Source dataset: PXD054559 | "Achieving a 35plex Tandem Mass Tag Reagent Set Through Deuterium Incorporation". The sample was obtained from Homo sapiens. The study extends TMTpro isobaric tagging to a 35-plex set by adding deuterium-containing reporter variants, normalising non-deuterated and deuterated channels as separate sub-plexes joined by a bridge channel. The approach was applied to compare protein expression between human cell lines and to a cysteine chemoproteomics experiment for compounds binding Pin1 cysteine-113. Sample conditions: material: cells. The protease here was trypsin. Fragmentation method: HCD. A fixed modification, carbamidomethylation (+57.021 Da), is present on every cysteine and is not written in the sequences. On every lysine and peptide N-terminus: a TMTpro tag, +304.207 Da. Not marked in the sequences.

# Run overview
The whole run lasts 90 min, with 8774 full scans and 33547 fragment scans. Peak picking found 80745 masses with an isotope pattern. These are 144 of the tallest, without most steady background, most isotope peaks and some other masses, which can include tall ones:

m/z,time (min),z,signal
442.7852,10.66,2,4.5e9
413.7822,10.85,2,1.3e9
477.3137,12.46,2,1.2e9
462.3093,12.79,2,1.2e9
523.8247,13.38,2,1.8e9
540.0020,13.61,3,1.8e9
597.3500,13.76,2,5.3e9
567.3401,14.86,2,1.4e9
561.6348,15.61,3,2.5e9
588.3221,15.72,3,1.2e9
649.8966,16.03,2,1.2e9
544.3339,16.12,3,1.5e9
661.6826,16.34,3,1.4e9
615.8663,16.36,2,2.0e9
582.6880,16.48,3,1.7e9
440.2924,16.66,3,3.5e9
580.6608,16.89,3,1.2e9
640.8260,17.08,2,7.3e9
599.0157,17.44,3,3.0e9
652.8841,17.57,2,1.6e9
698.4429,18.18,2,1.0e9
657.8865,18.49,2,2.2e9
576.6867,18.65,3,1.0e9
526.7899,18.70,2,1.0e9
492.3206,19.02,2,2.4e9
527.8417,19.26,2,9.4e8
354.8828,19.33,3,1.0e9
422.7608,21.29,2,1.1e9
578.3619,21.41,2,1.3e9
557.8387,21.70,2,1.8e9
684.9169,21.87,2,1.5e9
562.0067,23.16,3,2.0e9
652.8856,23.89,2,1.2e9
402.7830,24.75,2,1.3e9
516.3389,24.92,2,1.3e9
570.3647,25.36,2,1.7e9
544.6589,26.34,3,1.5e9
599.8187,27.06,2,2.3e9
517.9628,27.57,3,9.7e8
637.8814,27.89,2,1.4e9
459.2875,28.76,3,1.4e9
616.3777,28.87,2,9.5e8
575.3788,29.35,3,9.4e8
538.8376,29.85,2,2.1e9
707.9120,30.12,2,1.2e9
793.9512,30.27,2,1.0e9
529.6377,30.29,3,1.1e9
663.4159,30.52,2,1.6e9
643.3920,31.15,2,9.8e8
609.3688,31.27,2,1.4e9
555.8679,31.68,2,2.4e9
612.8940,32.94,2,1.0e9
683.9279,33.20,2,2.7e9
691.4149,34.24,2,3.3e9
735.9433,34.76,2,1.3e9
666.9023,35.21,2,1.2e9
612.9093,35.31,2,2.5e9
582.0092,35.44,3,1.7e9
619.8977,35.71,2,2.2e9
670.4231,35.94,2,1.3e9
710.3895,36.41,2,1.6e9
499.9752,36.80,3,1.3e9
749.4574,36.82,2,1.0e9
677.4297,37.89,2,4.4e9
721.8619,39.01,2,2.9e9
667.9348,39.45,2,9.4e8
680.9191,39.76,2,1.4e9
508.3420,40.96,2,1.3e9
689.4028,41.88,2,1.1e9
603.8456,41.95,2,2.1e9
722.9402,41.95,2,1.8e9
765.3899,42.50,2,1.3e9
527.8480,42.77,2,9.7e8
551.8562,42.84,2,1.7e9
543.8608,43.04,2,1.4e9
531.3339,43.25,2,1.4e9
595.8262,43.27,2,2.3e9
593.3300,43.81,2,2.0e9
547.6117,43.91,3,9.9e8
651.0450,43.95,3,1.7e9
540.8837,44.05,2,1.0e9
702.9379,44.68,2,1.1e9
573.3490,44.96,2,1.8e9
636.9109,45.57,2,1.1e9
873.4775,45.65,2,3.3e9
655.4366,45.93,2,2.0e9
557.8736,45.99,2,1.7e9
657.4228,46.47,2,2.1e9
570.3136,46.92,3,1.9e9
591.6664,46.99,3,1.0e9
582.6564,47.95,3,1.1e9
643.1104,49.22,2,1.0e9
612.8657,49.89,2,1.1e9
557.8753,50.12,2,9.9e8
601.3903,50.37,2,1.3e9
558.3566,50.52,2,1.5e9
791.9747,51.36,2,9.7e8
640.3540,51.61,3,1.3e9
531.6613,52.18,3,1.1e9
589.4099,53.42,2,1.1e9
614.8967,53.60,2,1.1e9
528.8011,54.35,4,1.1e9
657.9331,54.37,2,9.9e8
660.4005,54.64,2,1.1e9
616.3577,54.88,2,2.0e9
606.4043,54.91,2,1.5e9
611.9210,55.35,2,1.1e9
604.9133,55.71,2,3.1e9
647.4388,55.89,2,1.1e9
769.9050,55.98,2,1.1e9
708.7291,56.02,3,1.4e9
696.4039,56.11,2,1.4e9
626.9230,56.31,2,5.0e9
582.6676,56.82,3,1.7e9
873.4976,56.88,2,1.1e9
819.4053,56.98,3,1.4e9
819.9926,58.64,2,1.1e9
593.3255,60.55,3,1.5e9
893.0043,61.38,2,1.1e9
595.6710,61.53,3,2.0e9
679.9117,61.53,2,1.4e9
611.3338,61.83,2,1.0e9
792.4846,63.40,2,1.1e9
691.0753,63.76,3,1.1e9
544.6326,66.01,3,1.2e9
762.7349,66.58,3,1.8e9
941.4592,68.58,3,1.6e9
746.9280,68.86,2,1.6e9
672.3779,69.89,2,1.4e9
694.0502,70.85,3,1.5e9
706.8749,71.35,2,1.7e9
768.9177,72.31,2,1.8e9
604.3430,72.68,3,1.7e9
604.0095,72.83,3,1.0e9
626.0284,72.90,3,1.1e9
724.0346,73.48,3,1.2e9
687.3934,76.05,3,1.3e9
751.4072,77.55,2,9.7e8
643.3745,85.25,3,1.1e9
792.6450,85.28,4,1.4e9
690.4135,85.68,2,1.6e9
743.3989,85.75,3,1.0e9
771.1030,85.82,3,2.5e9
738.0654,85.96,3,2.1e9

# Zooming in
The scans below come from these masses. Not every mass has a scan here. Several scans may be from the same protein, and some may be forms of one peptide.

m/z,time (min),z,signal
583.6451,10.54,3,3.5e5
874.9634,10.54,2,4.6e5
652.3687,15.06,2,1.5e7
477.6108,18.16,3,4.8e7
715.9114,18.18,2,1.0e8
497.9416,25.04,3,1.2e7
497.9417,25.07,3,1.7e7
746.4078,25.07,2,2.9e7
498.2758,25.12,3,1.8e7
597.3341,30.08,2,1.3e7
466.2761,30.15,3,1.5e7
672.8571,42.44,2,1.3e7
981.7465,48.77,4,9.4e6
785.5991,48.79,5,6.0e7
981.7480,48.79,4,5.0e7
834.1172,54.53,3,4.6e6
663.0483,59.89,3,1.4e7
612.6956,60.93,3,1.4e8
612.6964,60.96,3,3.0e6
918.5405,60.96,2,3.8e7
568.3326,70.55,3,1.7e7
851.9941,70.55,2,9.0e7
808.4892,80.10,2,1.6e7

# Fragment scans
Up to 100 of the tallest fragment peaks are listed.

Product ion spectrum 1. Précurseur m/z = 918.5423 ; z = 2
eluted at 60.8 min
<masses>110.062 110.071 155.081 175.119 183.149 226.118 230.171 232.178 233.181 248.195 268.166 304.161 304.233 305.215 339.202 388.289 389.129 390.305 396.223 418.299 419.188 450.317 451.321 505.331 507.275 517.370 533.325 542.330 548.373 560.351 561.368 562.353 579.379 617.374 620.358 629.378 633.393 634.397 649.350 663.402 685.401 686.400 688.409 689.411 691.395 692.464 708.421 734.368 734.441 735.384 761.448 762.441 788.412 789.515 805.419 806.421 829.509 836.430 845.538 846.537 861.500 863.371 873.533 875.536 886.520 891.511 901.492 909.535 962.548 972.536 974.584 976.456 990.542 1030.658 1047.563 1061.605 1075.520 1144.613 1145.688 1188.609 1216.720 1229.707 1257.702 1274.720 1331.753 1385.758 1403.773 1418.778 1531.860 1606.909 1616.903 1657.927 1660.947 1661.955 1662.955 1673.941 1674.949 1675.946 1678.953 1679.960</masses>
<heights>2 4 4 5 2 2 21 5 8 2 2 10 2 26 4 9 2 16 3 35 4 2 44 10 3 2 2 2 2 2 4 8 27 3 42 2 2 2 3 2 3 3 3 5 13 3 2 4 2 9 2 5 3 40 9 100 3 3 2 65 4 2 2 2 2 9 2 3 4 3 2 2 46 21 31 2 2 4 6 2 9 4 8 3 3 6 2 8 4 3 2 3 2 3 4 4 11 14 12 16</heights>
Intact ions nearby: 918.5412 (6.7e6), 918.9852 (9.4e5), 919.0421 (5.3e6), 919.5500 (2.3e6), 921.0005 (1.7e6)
Ion assignments: 451.32 -> y1, 579.38 -> y2, 692.46 -> y3, 789.52 -> y4, 846.54 -> y5, 1030.66 -> y7, 1145.69 -> y8, 1216.72 -> y9, 1331.75 -> y10, 1418.78 -> y11, 418.30 -> b1, 505.33 -> b2, 620.36 -> b3, 691.40 -> b4, 806.42 -> b5, 990.54 -> b7, 1047.56 -> b8, 1144.61 -> b9, 1257.70 -> b10, 1385.76 -> b11, 561.37 -> y2-H2O, 562.35 -> y2-NH3, 829.51 -> y5-NH3, 788.41 -> b5-H2O, 901.49 -> b6-H2O, 972.54 -> b7-H2O, 390.31 -> a1, 663.40 -> a4, 962.55 -> a7, 1229.71 -> a10, 909.54 -> p-H2O 2+, 155.08 -> internal GP, 226.12 -> internal AGP, 268.17 -> internal GPL, 339.20 -> internal PLQ, 389.13 -> internal SDAD, 396.22 -> internal GPLQ, 305.22 -> cleaved tag
Match: LSDADLAGPLQK
Est. probability: 99%

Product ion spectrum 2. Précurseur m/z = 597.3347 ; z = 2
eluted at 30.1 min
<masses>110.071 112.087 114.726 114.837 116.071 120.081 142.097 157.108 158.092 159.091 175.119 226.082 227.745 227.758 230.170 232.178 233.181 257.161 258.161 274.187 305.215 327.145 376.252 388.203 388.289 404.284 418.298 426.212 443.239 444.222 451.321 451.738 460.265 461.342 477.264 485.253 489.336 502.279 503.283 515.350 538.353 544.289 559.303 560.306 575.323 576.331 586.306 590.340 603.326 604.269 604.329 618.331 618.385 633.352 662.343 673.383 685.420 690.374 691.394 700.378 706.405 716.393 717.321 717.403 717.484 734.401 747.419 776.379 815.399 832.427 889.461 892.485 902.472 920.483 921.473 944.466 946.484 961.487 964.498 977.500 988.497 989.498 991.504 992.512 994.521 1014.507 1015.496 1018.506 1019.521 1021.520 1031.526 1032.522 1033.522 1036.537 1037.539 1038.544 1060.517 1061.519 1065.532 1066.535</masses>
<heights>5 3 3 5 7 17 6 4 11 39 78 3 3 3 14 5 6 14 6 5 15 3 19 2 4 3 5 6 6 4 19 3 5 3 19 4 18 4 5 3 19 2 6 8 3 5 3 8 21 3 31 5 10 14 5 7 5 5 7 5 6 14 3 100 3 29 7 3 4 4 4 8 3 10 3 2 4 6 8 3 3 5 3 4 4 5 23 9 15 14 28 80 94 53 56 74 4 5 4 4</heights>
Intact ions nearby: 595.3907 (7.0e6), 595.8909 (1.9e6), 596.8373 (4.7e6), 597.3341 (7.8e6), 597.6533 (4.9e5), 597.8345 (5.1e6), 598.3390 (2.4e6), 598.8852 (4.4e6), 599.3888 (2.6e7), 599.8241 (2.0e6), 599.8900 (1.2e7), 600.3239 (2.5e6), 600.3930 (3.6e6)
Ion assignments: 175.12 -> y1, 274.19 -> y2, 460.27 -> y3, 618.33 -> y5, 717.40 -> y6, 832.43 -> y7, 477.26 -> b2, 576.33 -> b3, 633.35 -> b4, 734.40 -> b5, 920.48 -> b6, 157.11 -> y1-H2O, 158.09 -> y1-NH3, 257.16 -> y2-NH3, 443.24 -> y3-NH3, 544.29 -> y4-NH3, 700.38 -> y6-NH3, 815.40 -> y7-NH3, 716.39 -> b5-H2O, 902.47 -> b6-H2O, 706.41 -> a5, 892.49 -> a6, 444.22 -> internal VGTW, 112.09 -> Imm-R-NH3, 159.09 -> Imm-W, 305.22 -> cleaved tag
Match: GDVGTWVR
Est. probability: 99%

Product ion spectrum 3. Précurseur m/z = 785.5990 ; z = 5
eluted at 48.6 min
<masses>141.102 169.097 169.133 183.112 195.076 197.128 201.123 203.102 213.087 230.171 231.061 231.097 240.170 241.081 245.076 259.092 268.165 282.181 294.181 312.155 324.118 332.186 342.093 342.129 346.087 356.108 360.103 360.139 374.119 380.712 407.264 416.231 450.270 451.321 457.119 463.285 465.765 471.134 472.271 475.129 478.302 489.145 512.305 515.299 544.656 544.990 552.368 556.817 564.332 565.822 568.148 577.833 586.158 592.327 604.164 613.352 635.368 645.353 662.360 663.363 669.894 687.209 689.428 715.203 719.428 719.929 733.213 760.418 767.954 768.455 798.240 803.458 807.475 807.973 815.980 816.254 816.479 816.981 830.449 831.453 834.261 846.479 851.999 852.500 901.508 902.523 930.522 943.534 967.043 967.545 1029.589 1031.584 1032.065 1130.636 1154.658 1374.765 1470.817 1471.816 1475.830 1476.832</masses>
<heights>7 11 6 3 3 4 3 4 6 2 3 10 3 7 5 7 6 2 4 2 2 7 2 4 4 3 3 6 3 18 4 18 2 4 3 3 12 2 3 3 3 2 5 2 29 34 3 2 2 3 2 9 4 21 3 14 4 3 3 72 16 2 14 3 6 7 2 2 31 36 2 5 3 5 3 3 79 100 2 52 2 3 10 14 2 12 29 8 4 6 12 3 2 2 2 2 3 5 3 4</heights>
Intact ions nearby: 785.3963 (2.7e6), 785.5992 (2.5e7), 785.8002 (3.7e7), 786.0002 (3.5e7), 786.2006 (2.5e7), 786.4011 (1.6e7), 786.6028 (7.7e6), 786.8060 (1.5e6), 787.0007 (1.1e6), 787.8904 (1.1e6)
Ion assignments: 451.32 -> y1, 552.37 -> y2, 689.43 -> y3, 901.51 -> y5, 1154.66 -> y7, 577.83 -> y7 2+, 613.35 -> y8 2+, 669.89 -> y9 2+, 719.43 -> y10 2+, 767.95 -> y11 2+, 512.31 -> y11 3+, 816.48 -> y12 2+, 544.66 -> y12 3+, 852.00 -> y13 2+, 902.52 -> y14 2+, 967.04 -> y15 2+, 463.29 -> b2, 592.33 -> b3, 663.36 -> b4, 760.42 -> b5, 831.45 -> b6, 930.52 -> b7, 1029.59 -> b8, 1130.64 -> b9, 807.48 -> y12-H2O 2+, 807.97 -> y12-NH3 2+, 645.35 -> b4-H2O, 564.33 -> a3, 635.37 -> a4, 803.46 -> a6, 141.10 -> internal AP-CO, 169.10 -> internal AP, 169.13 -> internal PV-CO, 183.11 -> internal VT-H2O, 197.13 -> internal PV, 201.12 -> internal VT, 203.10 -> internal TE-CO, 213.09 -> internal PD, 231.06 -> internal DD, 231.10 -> internal TE, 241.08 -> internal EE-H2O, 245.08 -> internal ED, 259.09 -> internal EE, 268.17 -> internal PAV, 282.18 -> internal IAP, 294.18 -> internal PPV, 342.09 -> internal EDD-H2O, 342.13 -> internal TEE-H2O, 346.09 -> internal DDD, 356.11 -> internal EED-H2O, 360.10 -> internal EDD, 360.14 -> internal TEE, 374.12 -> internal EED, 407.26 -> internal PPVI, 475.13 -> internal EDDD, 478.30 -> internal PPVIA, 489.15 -> internal EEDD, 544.99 -> y12 3+ 13C, 719.93 -> y10 2+ 13C, 768.46 -> y11 2+ 13C, 816.98 -> y12 2+ 13C, 852.50 -> y13 2+ 13C, 967.55 -> y15 2+ 13C
Match: GTEAPAVVTEEEDDDEETAPPVIAPRPDHTK
Est. probability: 99%

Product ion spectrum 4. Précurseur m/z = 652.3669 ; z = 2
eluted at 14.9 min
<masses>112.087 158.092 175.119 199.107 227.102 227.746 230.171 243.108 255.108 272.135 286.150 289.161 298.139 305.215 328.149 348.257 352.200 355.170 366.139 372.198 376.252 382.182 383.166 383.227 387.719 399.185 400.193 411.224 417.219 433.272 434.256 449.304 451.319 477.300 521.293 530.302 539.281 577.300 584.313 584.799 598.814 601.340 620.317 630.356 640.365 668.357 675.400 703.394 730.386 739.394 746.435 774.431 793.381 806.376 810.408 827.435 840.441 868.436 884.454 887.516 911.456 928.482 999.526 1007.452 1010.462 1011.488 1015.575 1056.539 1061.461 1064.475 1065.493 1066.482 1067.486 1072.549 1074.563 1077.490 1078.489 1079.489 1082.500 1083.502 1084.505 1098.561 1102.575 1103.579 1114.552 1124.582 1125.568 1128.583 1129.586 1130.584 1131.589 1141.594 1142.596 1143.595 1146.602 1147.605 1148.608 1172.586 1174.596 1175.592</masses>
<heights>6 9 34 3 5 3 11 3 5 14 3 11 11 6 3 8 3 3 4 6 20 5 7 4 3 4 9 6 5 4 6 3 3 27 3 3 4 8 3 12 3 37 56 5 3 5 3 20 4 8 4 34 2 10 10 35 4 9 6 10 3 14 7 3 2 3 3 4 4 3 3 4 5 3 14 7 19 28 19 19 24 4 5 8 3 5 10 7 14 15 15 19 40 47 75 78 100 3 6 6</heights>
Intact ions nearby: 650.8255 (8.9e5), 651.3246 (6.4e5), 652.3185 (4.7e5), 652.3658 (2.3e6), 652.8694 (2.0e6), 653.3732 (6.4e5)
Ion assignments: 175.12 -> y1, 289.16 -> y2, 417.22 -> y3, 530.30 -> y4, 601.34 -> y5, 730.39 -> y6, 827.44 -> y7, 928.48 -> y8, 376.25 -> b1, 477.30 -> b2, 703.39 -> b4, 774.43 -> b5, 887.52 -> b6, 1015.58 -> b7, 158.09 -> y1-NH3, 272.14 -> y2-NH3, 400.19 -> y3-NH3, 584.31 -> y5-NH3, 810.41 -> y7-NH3, 911.46 -> y8-NH3, 348.26 -> a1, 449.30 -> a2, 675.40 -> a4, 746.44 -> a5, 298.14 -> internal PEA, 328.15 -> internal TPE, 399.19 -> internal TPEA, 411.22 -> internal PEAI, 539.28 -> internal PEAIQ, 112.09 -> Imm-R-NH3, 305.22 -> cleaved tag
Match: ATPEAIQNR
Est. probability: 99%

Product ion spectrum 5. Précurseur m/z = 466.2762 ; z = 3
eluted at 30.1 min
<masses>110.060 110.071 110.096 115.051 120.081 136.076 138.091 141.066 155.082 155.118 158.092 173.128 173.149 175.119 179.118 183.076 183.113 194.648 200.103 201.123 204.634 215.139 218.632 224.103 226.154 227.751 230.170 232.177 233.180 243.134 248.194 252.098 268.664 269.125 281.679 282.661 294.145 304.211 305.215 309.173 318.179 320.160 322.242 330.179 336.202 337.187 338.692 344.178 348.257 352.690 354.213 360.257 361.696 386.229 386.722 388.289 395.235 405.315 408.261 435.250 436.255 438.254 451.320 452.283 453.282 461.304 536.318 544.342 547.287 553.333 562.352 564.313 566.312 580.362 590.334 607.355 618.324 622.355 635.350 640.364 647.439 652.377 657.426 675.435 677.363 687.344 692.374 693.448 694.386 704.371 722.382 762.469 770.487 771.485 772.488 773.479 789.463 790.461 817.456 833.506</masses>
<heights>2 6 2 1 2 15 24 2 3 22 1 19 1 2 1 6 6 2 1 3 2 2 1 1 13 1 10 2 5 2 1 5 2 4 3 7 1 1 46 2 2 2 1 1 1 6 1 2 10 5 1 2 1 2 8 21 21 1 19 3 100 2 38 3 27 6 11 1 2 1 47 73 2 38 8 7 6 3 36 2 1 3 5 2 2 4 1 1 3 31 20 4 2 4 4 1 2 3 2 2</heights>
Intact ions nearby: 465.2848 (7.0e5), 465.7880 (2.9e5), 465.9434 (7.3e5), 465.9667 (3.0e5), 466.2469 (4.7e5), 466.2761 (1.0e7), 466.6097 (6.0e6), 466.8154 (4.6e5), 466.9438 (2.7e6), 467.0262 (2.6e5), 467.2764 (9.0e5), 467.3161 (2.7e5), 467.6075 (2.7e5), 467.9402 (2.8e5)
Ion assignments: 451.32 -> y1, 562.35 -> y2, 281.68 -> y2 2+, 675.44 -> y3, 762.47 -> y4, 833.51 -> y5, 436.26 -> b1, 564.31 -> b2, 635.35 -> b3, 722.38 -> b4, 544.34 -> y2-H2O, 657.43 -> y3-H2O, 547.29 -> b2-NH3, 618.32 -> b3-NH3, 704.37 -> b4-H2O, 817.46 -> b5-H2O, 408.26 -> a1, 536.32 -> a2, 607.36 -> a3, 694.39 -> a4, 173.13 -> internal SI-CO, 183.11 -> internal SI-H2O, 200.10 -> internal QA, 201.12 -> internal SI, 305.22 -> cleaved tag
Match: MQASIE[Dehydrated]K
Est. probability: 85%
Lower-ranked matches: MQAS[Dehydrated]IEK (confidence 5%)
Positional isomers that this scan does not fully resolve.

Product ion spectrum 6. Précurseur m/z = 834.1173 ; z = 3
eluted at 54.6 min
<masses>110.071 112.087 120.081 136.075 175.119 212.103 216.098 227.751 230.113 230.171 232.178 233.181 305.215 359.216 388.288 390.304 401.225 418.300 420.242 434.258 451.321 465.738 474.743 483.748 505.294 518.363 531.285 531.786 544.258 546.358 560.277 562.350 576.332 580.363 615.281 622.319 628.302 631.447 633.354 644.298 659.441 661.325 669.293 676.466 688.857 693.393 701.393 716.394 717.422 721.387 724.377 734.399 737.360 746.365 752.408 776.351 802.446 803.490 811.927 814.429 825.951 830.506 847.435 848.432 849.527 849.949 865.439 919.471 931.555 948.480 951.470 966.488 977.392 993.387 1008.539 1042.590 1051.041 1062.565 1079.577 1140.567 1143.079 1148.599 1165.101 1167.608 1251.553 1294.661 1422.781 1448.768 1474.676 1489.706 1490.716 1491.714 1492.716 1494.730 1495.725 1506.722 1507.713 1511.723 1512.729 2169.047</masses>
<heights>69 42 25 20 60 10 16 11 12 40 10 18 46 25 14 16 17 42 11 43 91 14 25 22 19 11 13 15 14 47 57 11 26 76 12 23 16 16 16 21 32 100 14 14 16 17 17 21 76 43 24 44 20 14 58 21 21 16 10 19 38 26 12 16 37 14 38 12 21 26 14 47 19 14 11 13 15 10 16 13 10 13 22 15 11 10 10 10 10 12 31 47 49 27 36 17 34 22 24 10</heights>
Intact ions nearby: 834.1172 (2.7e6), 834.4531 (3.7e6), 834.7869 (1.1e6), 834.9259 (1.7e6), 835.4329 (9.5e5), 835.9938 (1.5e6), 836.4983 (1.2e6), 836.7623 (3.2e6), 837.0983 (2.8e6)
Ion assignments: 451.32 -> y1, 580.36 -> y2, 717.42 -> y3, 359.22 -> y3 2+, 830.51 -> y4, 931.56 -> y5, 434.26 -> b1, 505.29 -> b2, 576.33 -> b3, 633.35 -> b4, 734.40 -> b5, 865.44 -> b6, 966.49 -> b7, 1079.58 -> b8, 1294.66 -> b10, 562.35 -> y2-H2O, 1042.59 -> y6-NH3, 716.39 -> b5-H2O, 847.44 -> b6-H2O, 948.48 -> b7-H2O, 1148.60 -> b9-H2O, 212.10 -> internal AGT-H2O, 230.11 -> internal AGT, 110.07 -> Imm-H, 120.08 -> Imm-F, 305.22 -> cleaved tag
Match: EAAGTMTLSQFQTLHEK
Est. probability: 99%

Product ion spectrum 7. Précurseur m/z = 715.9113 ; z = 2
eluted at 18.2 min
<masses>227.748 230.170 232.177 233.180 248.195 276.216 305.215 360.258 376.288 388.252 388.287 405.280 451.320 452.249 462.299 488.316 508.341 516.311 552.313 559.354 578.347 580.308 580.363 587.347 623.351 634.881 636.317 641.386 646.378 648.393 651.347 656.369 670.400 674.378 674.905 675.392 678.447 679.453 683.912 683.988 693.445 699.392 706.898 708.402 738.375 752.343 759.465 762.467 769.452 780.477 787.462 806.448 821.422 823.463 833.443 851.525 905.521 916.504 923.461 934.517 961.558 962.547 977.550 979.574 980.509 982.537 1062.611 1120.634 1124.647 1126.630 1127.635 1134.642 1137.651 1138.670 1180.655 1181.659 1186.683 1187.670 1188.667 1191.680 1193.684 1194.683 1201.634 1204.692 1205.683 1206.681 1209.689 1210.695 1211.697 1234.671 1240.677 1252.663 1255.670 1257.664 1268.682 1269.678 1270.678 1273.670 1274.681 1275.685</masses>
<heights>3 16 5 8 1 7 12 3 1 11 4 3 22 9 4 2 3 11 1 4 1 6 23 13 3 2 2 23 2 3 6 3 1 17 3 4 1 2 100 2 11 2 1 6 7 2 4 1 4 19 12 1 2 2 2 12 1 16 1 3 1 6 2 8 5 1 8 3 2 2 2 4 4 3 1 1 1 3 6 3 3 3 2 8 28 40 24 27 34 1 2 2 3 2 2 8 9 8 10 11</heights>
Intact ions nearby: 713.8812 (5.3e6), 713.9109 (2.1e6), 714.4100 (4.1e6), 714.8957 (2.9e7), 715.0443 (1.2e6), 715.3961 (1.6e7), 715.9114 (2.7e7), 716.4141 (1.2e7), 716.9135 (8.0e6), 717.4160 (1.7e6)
Ion assignments: 451.32 -> y1, 580.36 -> y2, 693.45 -> y3, 780.48 -> y4, 851.53 -> y5, 979.57 -> y6, 452.25 -> b1, 580.31 -> b2, 651.35 -> b3, 738.38 -> b4, 980.51 -> b6, 762.47 -> y4-H2O, 961.56 -> y6-H2O, 962.55 -> y6-NH3, 516.31 -> b2-CH4SO, 587.35 -> b3-CH4SO, 674.38 -> b4-CH4SO, 787.46 -> b5-CH4SO, 833.44 -> b5-H2O, 916.50 -> b6-CH4SO, 552.31 -> a2, 623.35 -> a3, 683.91 -> p-CH4SO 2+, 706.90 -> p-H2O 2+, 305.22 -> cleaved tag
Match: M[Oxidation]QASIEK
Est. probability: 99%

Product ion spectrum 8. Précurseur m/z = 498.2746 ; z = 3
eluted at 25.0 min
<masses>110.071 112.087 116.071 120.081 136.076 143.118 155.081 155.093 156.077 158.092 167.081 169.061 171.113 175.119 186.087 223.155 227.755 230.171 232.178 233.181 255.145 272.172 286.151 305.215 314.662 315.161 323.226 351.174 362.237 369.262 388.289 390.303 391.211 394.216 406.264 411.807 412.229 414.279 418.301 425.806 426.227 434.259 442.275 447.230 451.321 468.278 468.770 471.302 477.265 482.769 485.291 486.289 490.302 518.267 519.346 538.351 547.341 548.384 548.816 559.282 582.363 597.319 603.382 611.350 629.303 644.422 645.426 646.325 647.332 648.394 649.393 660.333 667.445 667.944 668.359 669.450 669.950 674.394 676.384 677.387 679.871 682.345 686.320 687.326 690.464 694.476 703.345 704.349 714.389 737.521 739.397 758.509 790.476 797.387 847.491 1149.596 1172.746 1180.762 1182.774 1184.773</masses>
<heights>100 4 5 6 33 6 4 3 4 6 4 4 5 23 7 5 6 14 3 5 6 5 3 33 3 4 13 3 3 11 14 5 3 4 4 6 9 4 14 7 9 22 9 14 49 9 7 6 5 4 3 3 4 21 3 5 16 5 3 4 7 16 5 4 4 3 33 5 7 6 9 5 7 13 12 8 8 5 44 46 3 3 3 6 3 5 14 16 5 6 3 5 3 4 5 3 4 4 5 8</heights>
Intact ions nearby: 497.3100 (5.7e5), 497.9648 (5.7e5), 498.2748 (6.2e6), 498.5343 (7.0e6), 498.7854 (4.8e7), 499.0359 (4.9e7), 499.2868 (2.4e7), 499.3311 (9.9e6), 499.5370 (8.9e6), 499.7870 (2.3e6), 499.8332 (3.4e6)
Ion assignments: 175.12 -> y1, 447.23 -> y4, 518.27 -> y5, 646.33 -> y6, 703.35 -> y7, 434.26 -> b1, 547.34 -> b2, 676.38 -> b3, 158.09 -> y1-NH3, 286.15 -> y2-NH3, 629.30 -> y6-NH3, 314.66 -> y6-H2O 2+, 686.32 -> y7-NH3, 406.26 -> a1, 519.35 -> a2, 648.39 -> a3, 112.09 -> Imm-R-NH3, 305.22 -> cleaved tag, 315.16 -> y6-H2O 2+ 13C, 647.33 -> y6 13C, 649.39 -> a3 13C, 677.39 -> b3 13C, 687.33 -> y7-NH3 13C, 704.35 -> y7 13C
Match: ELEIGQAGSQR as its M+1 isotope
Est. probability: 99%

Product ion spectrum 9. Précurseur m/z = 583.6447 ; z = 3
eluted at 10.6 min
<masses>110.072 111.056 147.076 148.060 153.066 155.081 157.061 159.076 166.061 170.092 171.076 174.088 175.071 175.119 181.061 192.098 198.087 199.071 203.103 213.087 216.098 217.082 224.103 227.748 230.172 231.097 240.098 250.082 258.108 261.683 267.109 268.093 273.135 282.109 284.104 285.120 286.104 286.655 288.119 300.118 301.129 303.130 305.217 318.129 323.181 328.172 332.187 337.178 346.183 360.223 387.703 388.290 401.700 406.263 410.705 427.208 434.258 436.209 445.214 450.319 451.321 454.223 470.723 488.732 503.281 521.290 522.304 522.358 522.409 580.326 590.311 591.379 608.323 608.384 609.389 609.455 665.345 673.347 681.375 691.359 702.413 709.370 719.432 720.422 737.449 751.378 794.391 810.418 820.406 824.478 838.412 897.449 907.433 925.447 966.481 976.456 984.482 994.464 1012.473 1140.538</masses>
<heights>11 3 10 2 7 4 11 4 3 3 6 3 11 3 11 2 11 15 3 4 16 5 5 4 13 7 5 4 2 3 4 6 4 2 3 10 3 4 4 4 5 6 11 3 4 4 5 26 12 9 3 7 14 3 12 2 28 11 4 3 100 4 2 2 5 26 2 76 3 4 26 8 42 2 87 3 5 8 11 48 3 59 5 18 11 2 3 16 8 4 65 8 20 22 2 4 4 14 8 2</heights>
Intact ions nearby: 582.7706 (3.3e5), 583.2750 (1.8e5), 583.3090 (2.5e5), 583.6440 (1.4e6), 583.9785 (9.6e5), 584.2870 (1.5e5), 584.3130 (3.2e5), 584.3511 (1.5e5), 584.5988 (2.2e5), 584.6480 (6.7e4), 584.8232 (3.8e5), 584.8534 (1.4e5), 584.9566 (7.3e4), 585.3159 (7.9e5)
Ion assignments: 451.32 -> y1, 522.36 -> y2, 261.68 -> y2 2+, 609.39 -> y3, 737.45 -> y4, 824.48 -> y5, 434.26 -> b1, 521.29 -> b2, 608.32 -> b3, 709.37 -> b4, 838.41 -> b5, 925.45 -> b6, 1012.47 -> b7, 1140.54 -> b8, 591.38 -> y3-H2O, 719.43 -> y4-H2O, 720.42 -> y4-NH3, 360.22 -> y4-H2O 2+, 503.28 -> b2-H2O, 590.31 -> b3-H2O, 691.36 -> b4-H2O, 820.41 -> b5-H2O, 907.43 -> b6-H2O, 994.46 -> b7-H2O, 406.26 -> a1, 580.33 -> a3, 681.38 -> a4, 810.42 -> a5, 897.45 -> a6, 984.48 -> a7, 147.08 -> internal SS-CO, 157.06 -> internal SS-H2O, 159.08 -> internal SA, 175.07 -> internal SS, 198.09 -> internal SQ-H2O, 199.07 -> internal ES-H2O, 203.10 -> internal TE-CO, 213.09 -> internal TE-H2O, 216.10 -> internal SQ, 217.08 -> internal ES, 231.10 -> internal TE, 285.12 -> internal SSQ-H2O, 300.12 -> internal STE-H2O, 303.13 -> internal SSQ, 318.13 -> internal STE, 305.22 -> cleaved tag
Match: ESSTESSQSAK
Est. probability: 99%

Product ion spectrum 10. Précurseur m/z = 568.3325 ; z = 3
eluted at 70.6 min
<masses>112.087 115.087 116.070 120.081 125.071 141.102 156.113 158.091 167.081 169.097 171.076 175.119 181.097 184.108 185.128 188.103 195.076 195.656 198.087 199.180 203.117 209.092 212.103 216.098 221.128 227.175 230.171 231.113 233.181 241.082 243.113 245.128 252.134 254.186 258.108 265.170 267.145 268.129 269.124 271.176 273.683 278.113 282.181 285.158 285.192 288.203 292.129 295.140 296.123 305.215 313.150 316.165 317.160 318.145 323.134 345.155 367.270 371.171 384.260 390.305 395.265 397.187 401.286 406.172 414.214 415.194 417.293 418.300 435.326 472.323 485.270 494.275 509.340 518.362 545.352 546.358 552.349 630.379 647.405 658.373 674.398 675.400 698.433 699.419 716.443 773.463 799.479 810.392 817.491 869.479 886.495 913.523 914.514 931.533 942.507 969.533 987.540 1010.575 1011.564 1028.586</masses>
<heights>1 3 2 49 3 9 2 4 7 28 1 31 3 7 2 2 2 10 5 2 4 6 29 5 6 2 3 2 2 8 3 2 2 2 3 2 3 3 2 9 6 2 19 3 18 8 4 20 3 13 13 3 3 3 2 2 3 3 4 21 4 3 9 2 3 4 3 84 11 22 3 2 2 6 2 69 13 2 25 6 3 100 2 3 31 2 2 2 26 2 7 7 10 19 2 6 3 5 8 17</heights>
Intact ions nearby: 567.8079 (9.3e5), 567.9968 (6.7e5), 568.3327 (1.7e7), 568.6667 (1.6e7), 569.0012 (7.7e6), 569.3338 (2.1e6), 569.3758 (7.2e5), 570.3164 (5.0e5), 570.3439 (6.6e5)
Ion assignments: 175.12 -> y1, 288.20 -> y2, 401.29 -> y3, 472.32 -> y4, 285.19 -> y5 2+, 716.44 -> y6, 817.49 -> y7, 931.53 -> y8, 1028.59 -> y9, 418.30 -> b1, 546.36 -> b2, 675.40 -> b3, 886.50 -> b5, 987.54 -> b6, 158.09 -> y1-NH3, 271.18 -> y2-NH3, 384.26 -> y3-NH3, 552.35 -> y5-NH3, 699.42 -> y6-NH3, 799.48 -> y7-H2O, 913.52 -> y8-H2O, 914.51 -> y8-NH3, 1010.58 -> y9-H2O, 1011.56 -> y9-NH3, 658.37 -> b3-NH3, 969.53 -> b6-H2O, 390.31 -> a1, 518.36 -> a2, 647.41 -> a3, 141.10 -> internal PA-CO, 169.10 -> internal PA, 184.11 -> internal PN-CO, 185.13 -> internal AI, 188.10 -> internal NT-CO, 198.09 -> internal NT-H2O, 199.18 -> internal IL-CO, 212.10 -> internal PN, 216.10 -> internal NT, 227.18 -> internal IL, 245.13 -> internal FP, 258.11 -> internal QE, 282.18 -> internal PAI, 295.14 -> internal PNT-H2O, 313.15 -> internal PNT, 316.17 -> internal FPA, 395.27 -> internal PAIL, 112.09 -> Imm-R-NH3, 120.08 -> Imm-F, 305.22 -> cleaved tag
Match: IQEPNTFPAILR
Est. probability: 99%

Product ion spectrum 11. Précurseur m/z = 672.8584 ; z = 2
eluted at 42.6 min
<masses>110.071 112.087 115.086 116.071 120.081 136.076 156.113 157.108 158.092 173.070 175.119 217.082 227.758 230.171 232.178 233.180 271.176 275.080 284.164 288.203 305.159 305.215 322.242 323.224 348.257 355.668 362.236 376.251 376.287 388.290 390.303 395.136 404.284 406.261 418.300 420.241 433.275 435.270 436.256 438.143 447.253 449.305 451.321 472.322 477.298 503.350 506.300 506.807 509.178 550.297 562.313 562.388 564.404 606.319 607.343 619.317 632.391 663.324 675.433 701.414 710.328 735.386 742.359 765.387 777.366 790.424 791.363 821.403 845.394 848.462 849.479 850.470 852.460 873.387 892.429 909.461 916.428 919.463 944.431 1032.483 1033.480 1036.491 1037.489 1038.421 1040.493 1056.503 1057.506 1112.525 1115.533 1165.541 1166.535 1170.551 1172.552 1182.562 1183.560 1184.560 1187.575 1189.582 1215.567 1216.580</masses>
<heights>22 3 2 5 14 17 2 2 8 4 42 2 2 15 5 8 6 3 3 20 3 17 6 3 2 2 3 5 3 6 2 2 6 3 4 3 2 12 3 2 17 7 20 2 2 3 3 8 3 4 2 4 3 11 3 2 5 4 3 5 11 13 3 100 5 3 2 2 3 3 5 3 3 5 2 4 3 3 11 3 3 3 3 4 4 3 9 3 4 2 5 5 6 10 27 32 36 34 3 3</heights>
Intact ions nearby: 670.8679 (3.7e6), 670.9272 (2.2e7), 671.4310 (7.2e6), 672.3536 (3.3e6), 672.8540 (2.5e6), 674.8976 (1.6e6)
Ion assignments: 175.12 -> y1, 288.20 -> y2, 472.32 -> y4, 909.46 -> y7, 436.26 -> b1, 550.30 -> b2, 710.33 -> b3, 873.39 -> b4, 944.43 -> b5, 1057.51 -> b6, 157.11 -> y1-H2O, 158.09 -> y1-NH3, 271.18 -> y2-NH3, 892.43 -> y7-NH3, 1040.49 -> b6-NH3, 845.39 -> a4, 916.43 -> a5, 112.09 -> Imm-R-NH3, 136.08 -> Imm-Y, 305.22 -> cleaved tag
Match: MNCYALIR
Est. probability: 99%

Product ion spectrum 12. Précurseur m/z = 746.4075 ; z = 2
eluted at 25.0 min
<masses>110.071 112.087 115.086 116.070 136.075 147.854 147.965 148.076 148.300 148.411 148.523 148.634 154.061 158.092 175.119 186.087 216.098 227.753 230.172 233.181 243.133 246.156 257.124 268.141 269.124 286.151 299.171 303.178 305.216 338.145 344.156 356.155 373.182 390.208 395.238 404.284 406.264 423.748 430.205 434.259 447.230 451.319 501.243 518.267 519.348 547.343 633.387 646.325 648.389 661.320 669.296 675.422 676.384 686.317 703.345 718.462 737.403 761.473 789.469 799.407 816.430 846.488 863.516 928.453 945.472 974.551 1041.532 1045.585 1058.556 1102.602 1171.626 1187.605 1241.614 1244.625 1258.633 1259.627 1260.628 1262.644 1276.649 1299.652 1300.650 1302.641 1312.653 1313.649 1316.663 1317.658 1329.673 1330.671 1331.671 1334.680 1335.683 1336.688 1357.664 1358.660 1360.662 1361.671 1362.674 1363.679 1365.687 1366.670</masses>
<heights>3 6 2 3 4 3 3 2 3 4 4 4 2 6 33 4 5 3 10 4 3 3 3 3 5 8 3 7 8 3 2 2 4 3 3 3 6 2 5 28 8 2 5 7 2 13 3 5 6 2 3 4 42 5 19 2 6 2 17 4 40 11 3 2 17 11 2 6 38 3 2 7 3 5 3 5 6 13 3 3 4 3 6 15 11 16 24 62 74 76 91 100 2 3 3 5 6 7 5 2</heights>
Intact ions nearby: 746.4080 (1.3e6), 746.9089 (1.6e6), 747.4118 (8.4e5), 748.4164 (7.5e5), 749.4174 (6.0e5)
Ion assignments: 175.12 -> y1, 303.18 -> y2, 390.21 -> y3, 447.23 -> y4, 518.27 -> y5, 646.33 -> y6, 703.35 -> y7, 816.43 -> y8, 945.47 -> y9, 1058.56 -> y10, 434.26 -> b1, 547.34 -> b2, 676.38 -> b3, 789.47 -> b4, 846.49 -> b5, 974.55 -> b6, 1045.59 -> b7, 1102.60 -> b8, 158.09 -> y1-NH3, 286.15 -> y2-NH3, 373.18 -> y3-NH3, 430.21 -> y4-NH3, 501.24 -> y5-NH3, 686.32 -> y7-NH3, 799.41 -> y8-NH3, 928.45 -> y9-NH3, 1041.53 -> y10-NH3, 1171.63 -> b9-H2O, 406.26 -> a1, 519.35 -> a2, 648.39 -> a3, 761.47 -> a4, 737.40 -> p-H2O 2+, 216.10 -> internal AGS, 257.12 -> internal GQA, 299.17 -> internal IGQ, 344.16 -> internal QAGS, 112.09 -> Imm-R-NH3, 305.22 -> cleaved tag
Match: ELEIGQAGSQR
Est. probability: 99%

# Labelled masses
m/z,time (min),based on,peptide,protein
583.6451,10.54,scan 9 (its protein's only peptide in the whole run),ESSTESSQSAK,CLCC1 (rests on one peptide)
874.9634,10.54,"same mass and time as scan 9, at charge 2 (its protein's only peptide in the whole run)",ESSTESSQSAK,CLCC1 (rests on one peptide)
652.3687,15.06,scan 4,ATPEAIQNR,RBM41
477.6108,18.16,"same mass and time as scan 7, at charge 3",M[Oxidation]QASIEK,NPM1
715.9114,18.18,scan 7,M[Oxidation]QASIEK,NPM1
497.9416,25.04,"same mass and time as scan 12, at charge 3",ELEIGQAGSQR,NCAPD2
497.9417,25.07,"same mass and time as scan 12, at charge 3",ELEIGQAGSQR,NCAPD2
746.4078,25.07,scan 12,ELEIGQAGSQR,NCAPD2
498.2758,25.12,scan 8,ELEIGQAGSQR as its M+1 isotope,NCAPD2
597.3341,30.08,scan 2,GDVGTWVR,TBCD
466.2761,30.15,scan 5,MQASIE[Dehydrated]K (site uncertain),NPM1
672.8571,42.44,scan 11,MNCYALIR,NCAPD2
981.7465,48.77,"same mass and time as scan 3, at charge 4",GTEAPAVVTEEEDDDEETAPPVIAPRPDHTK,PAK2
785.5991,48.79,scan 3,GTEAPAVVTEEEDDDEETAPPVIAPRPDHTK,PAK2
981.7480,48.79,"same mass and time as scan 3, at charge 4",GTEAPAVVTEEEDDDEETAPPVIAPRPDHTK,PAK2
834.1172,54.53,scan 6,EAAGTMTLSQFQTLHEK,RBM41
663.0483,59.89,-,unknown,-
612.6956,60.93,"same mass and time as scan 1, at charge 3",LSDADLAGPLQK,NCAPD2
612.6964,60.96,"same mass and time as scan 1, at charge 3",LSDADLAGPLQK,NCAPD2
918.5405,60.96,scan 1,LSDADLAGPLQK,NCAPD2
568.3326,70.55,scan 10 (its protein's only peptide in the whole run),IQEPNTFPAILR,GNS (rests on one peptide)
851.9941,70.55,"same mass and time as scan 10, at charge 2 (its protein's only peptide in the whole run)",IQEPNTFPAILR,GNS (rests on one peptide)
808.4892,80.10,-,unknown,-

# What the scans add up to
- Scans 1, 8, 11 and 12: 3 peptides of Condensin complex subunit 1 (NCAPD2, Q15021). These scans cover residues 119-126, 441-452 and 1302-1312 of its 1401 residues.
- Scans 4 and 6: 2 peptides of RNA-binding protein 41 (RBM41, Q96IZ5). These scans cover residues 62-78 and 112-120 of its 413 residues.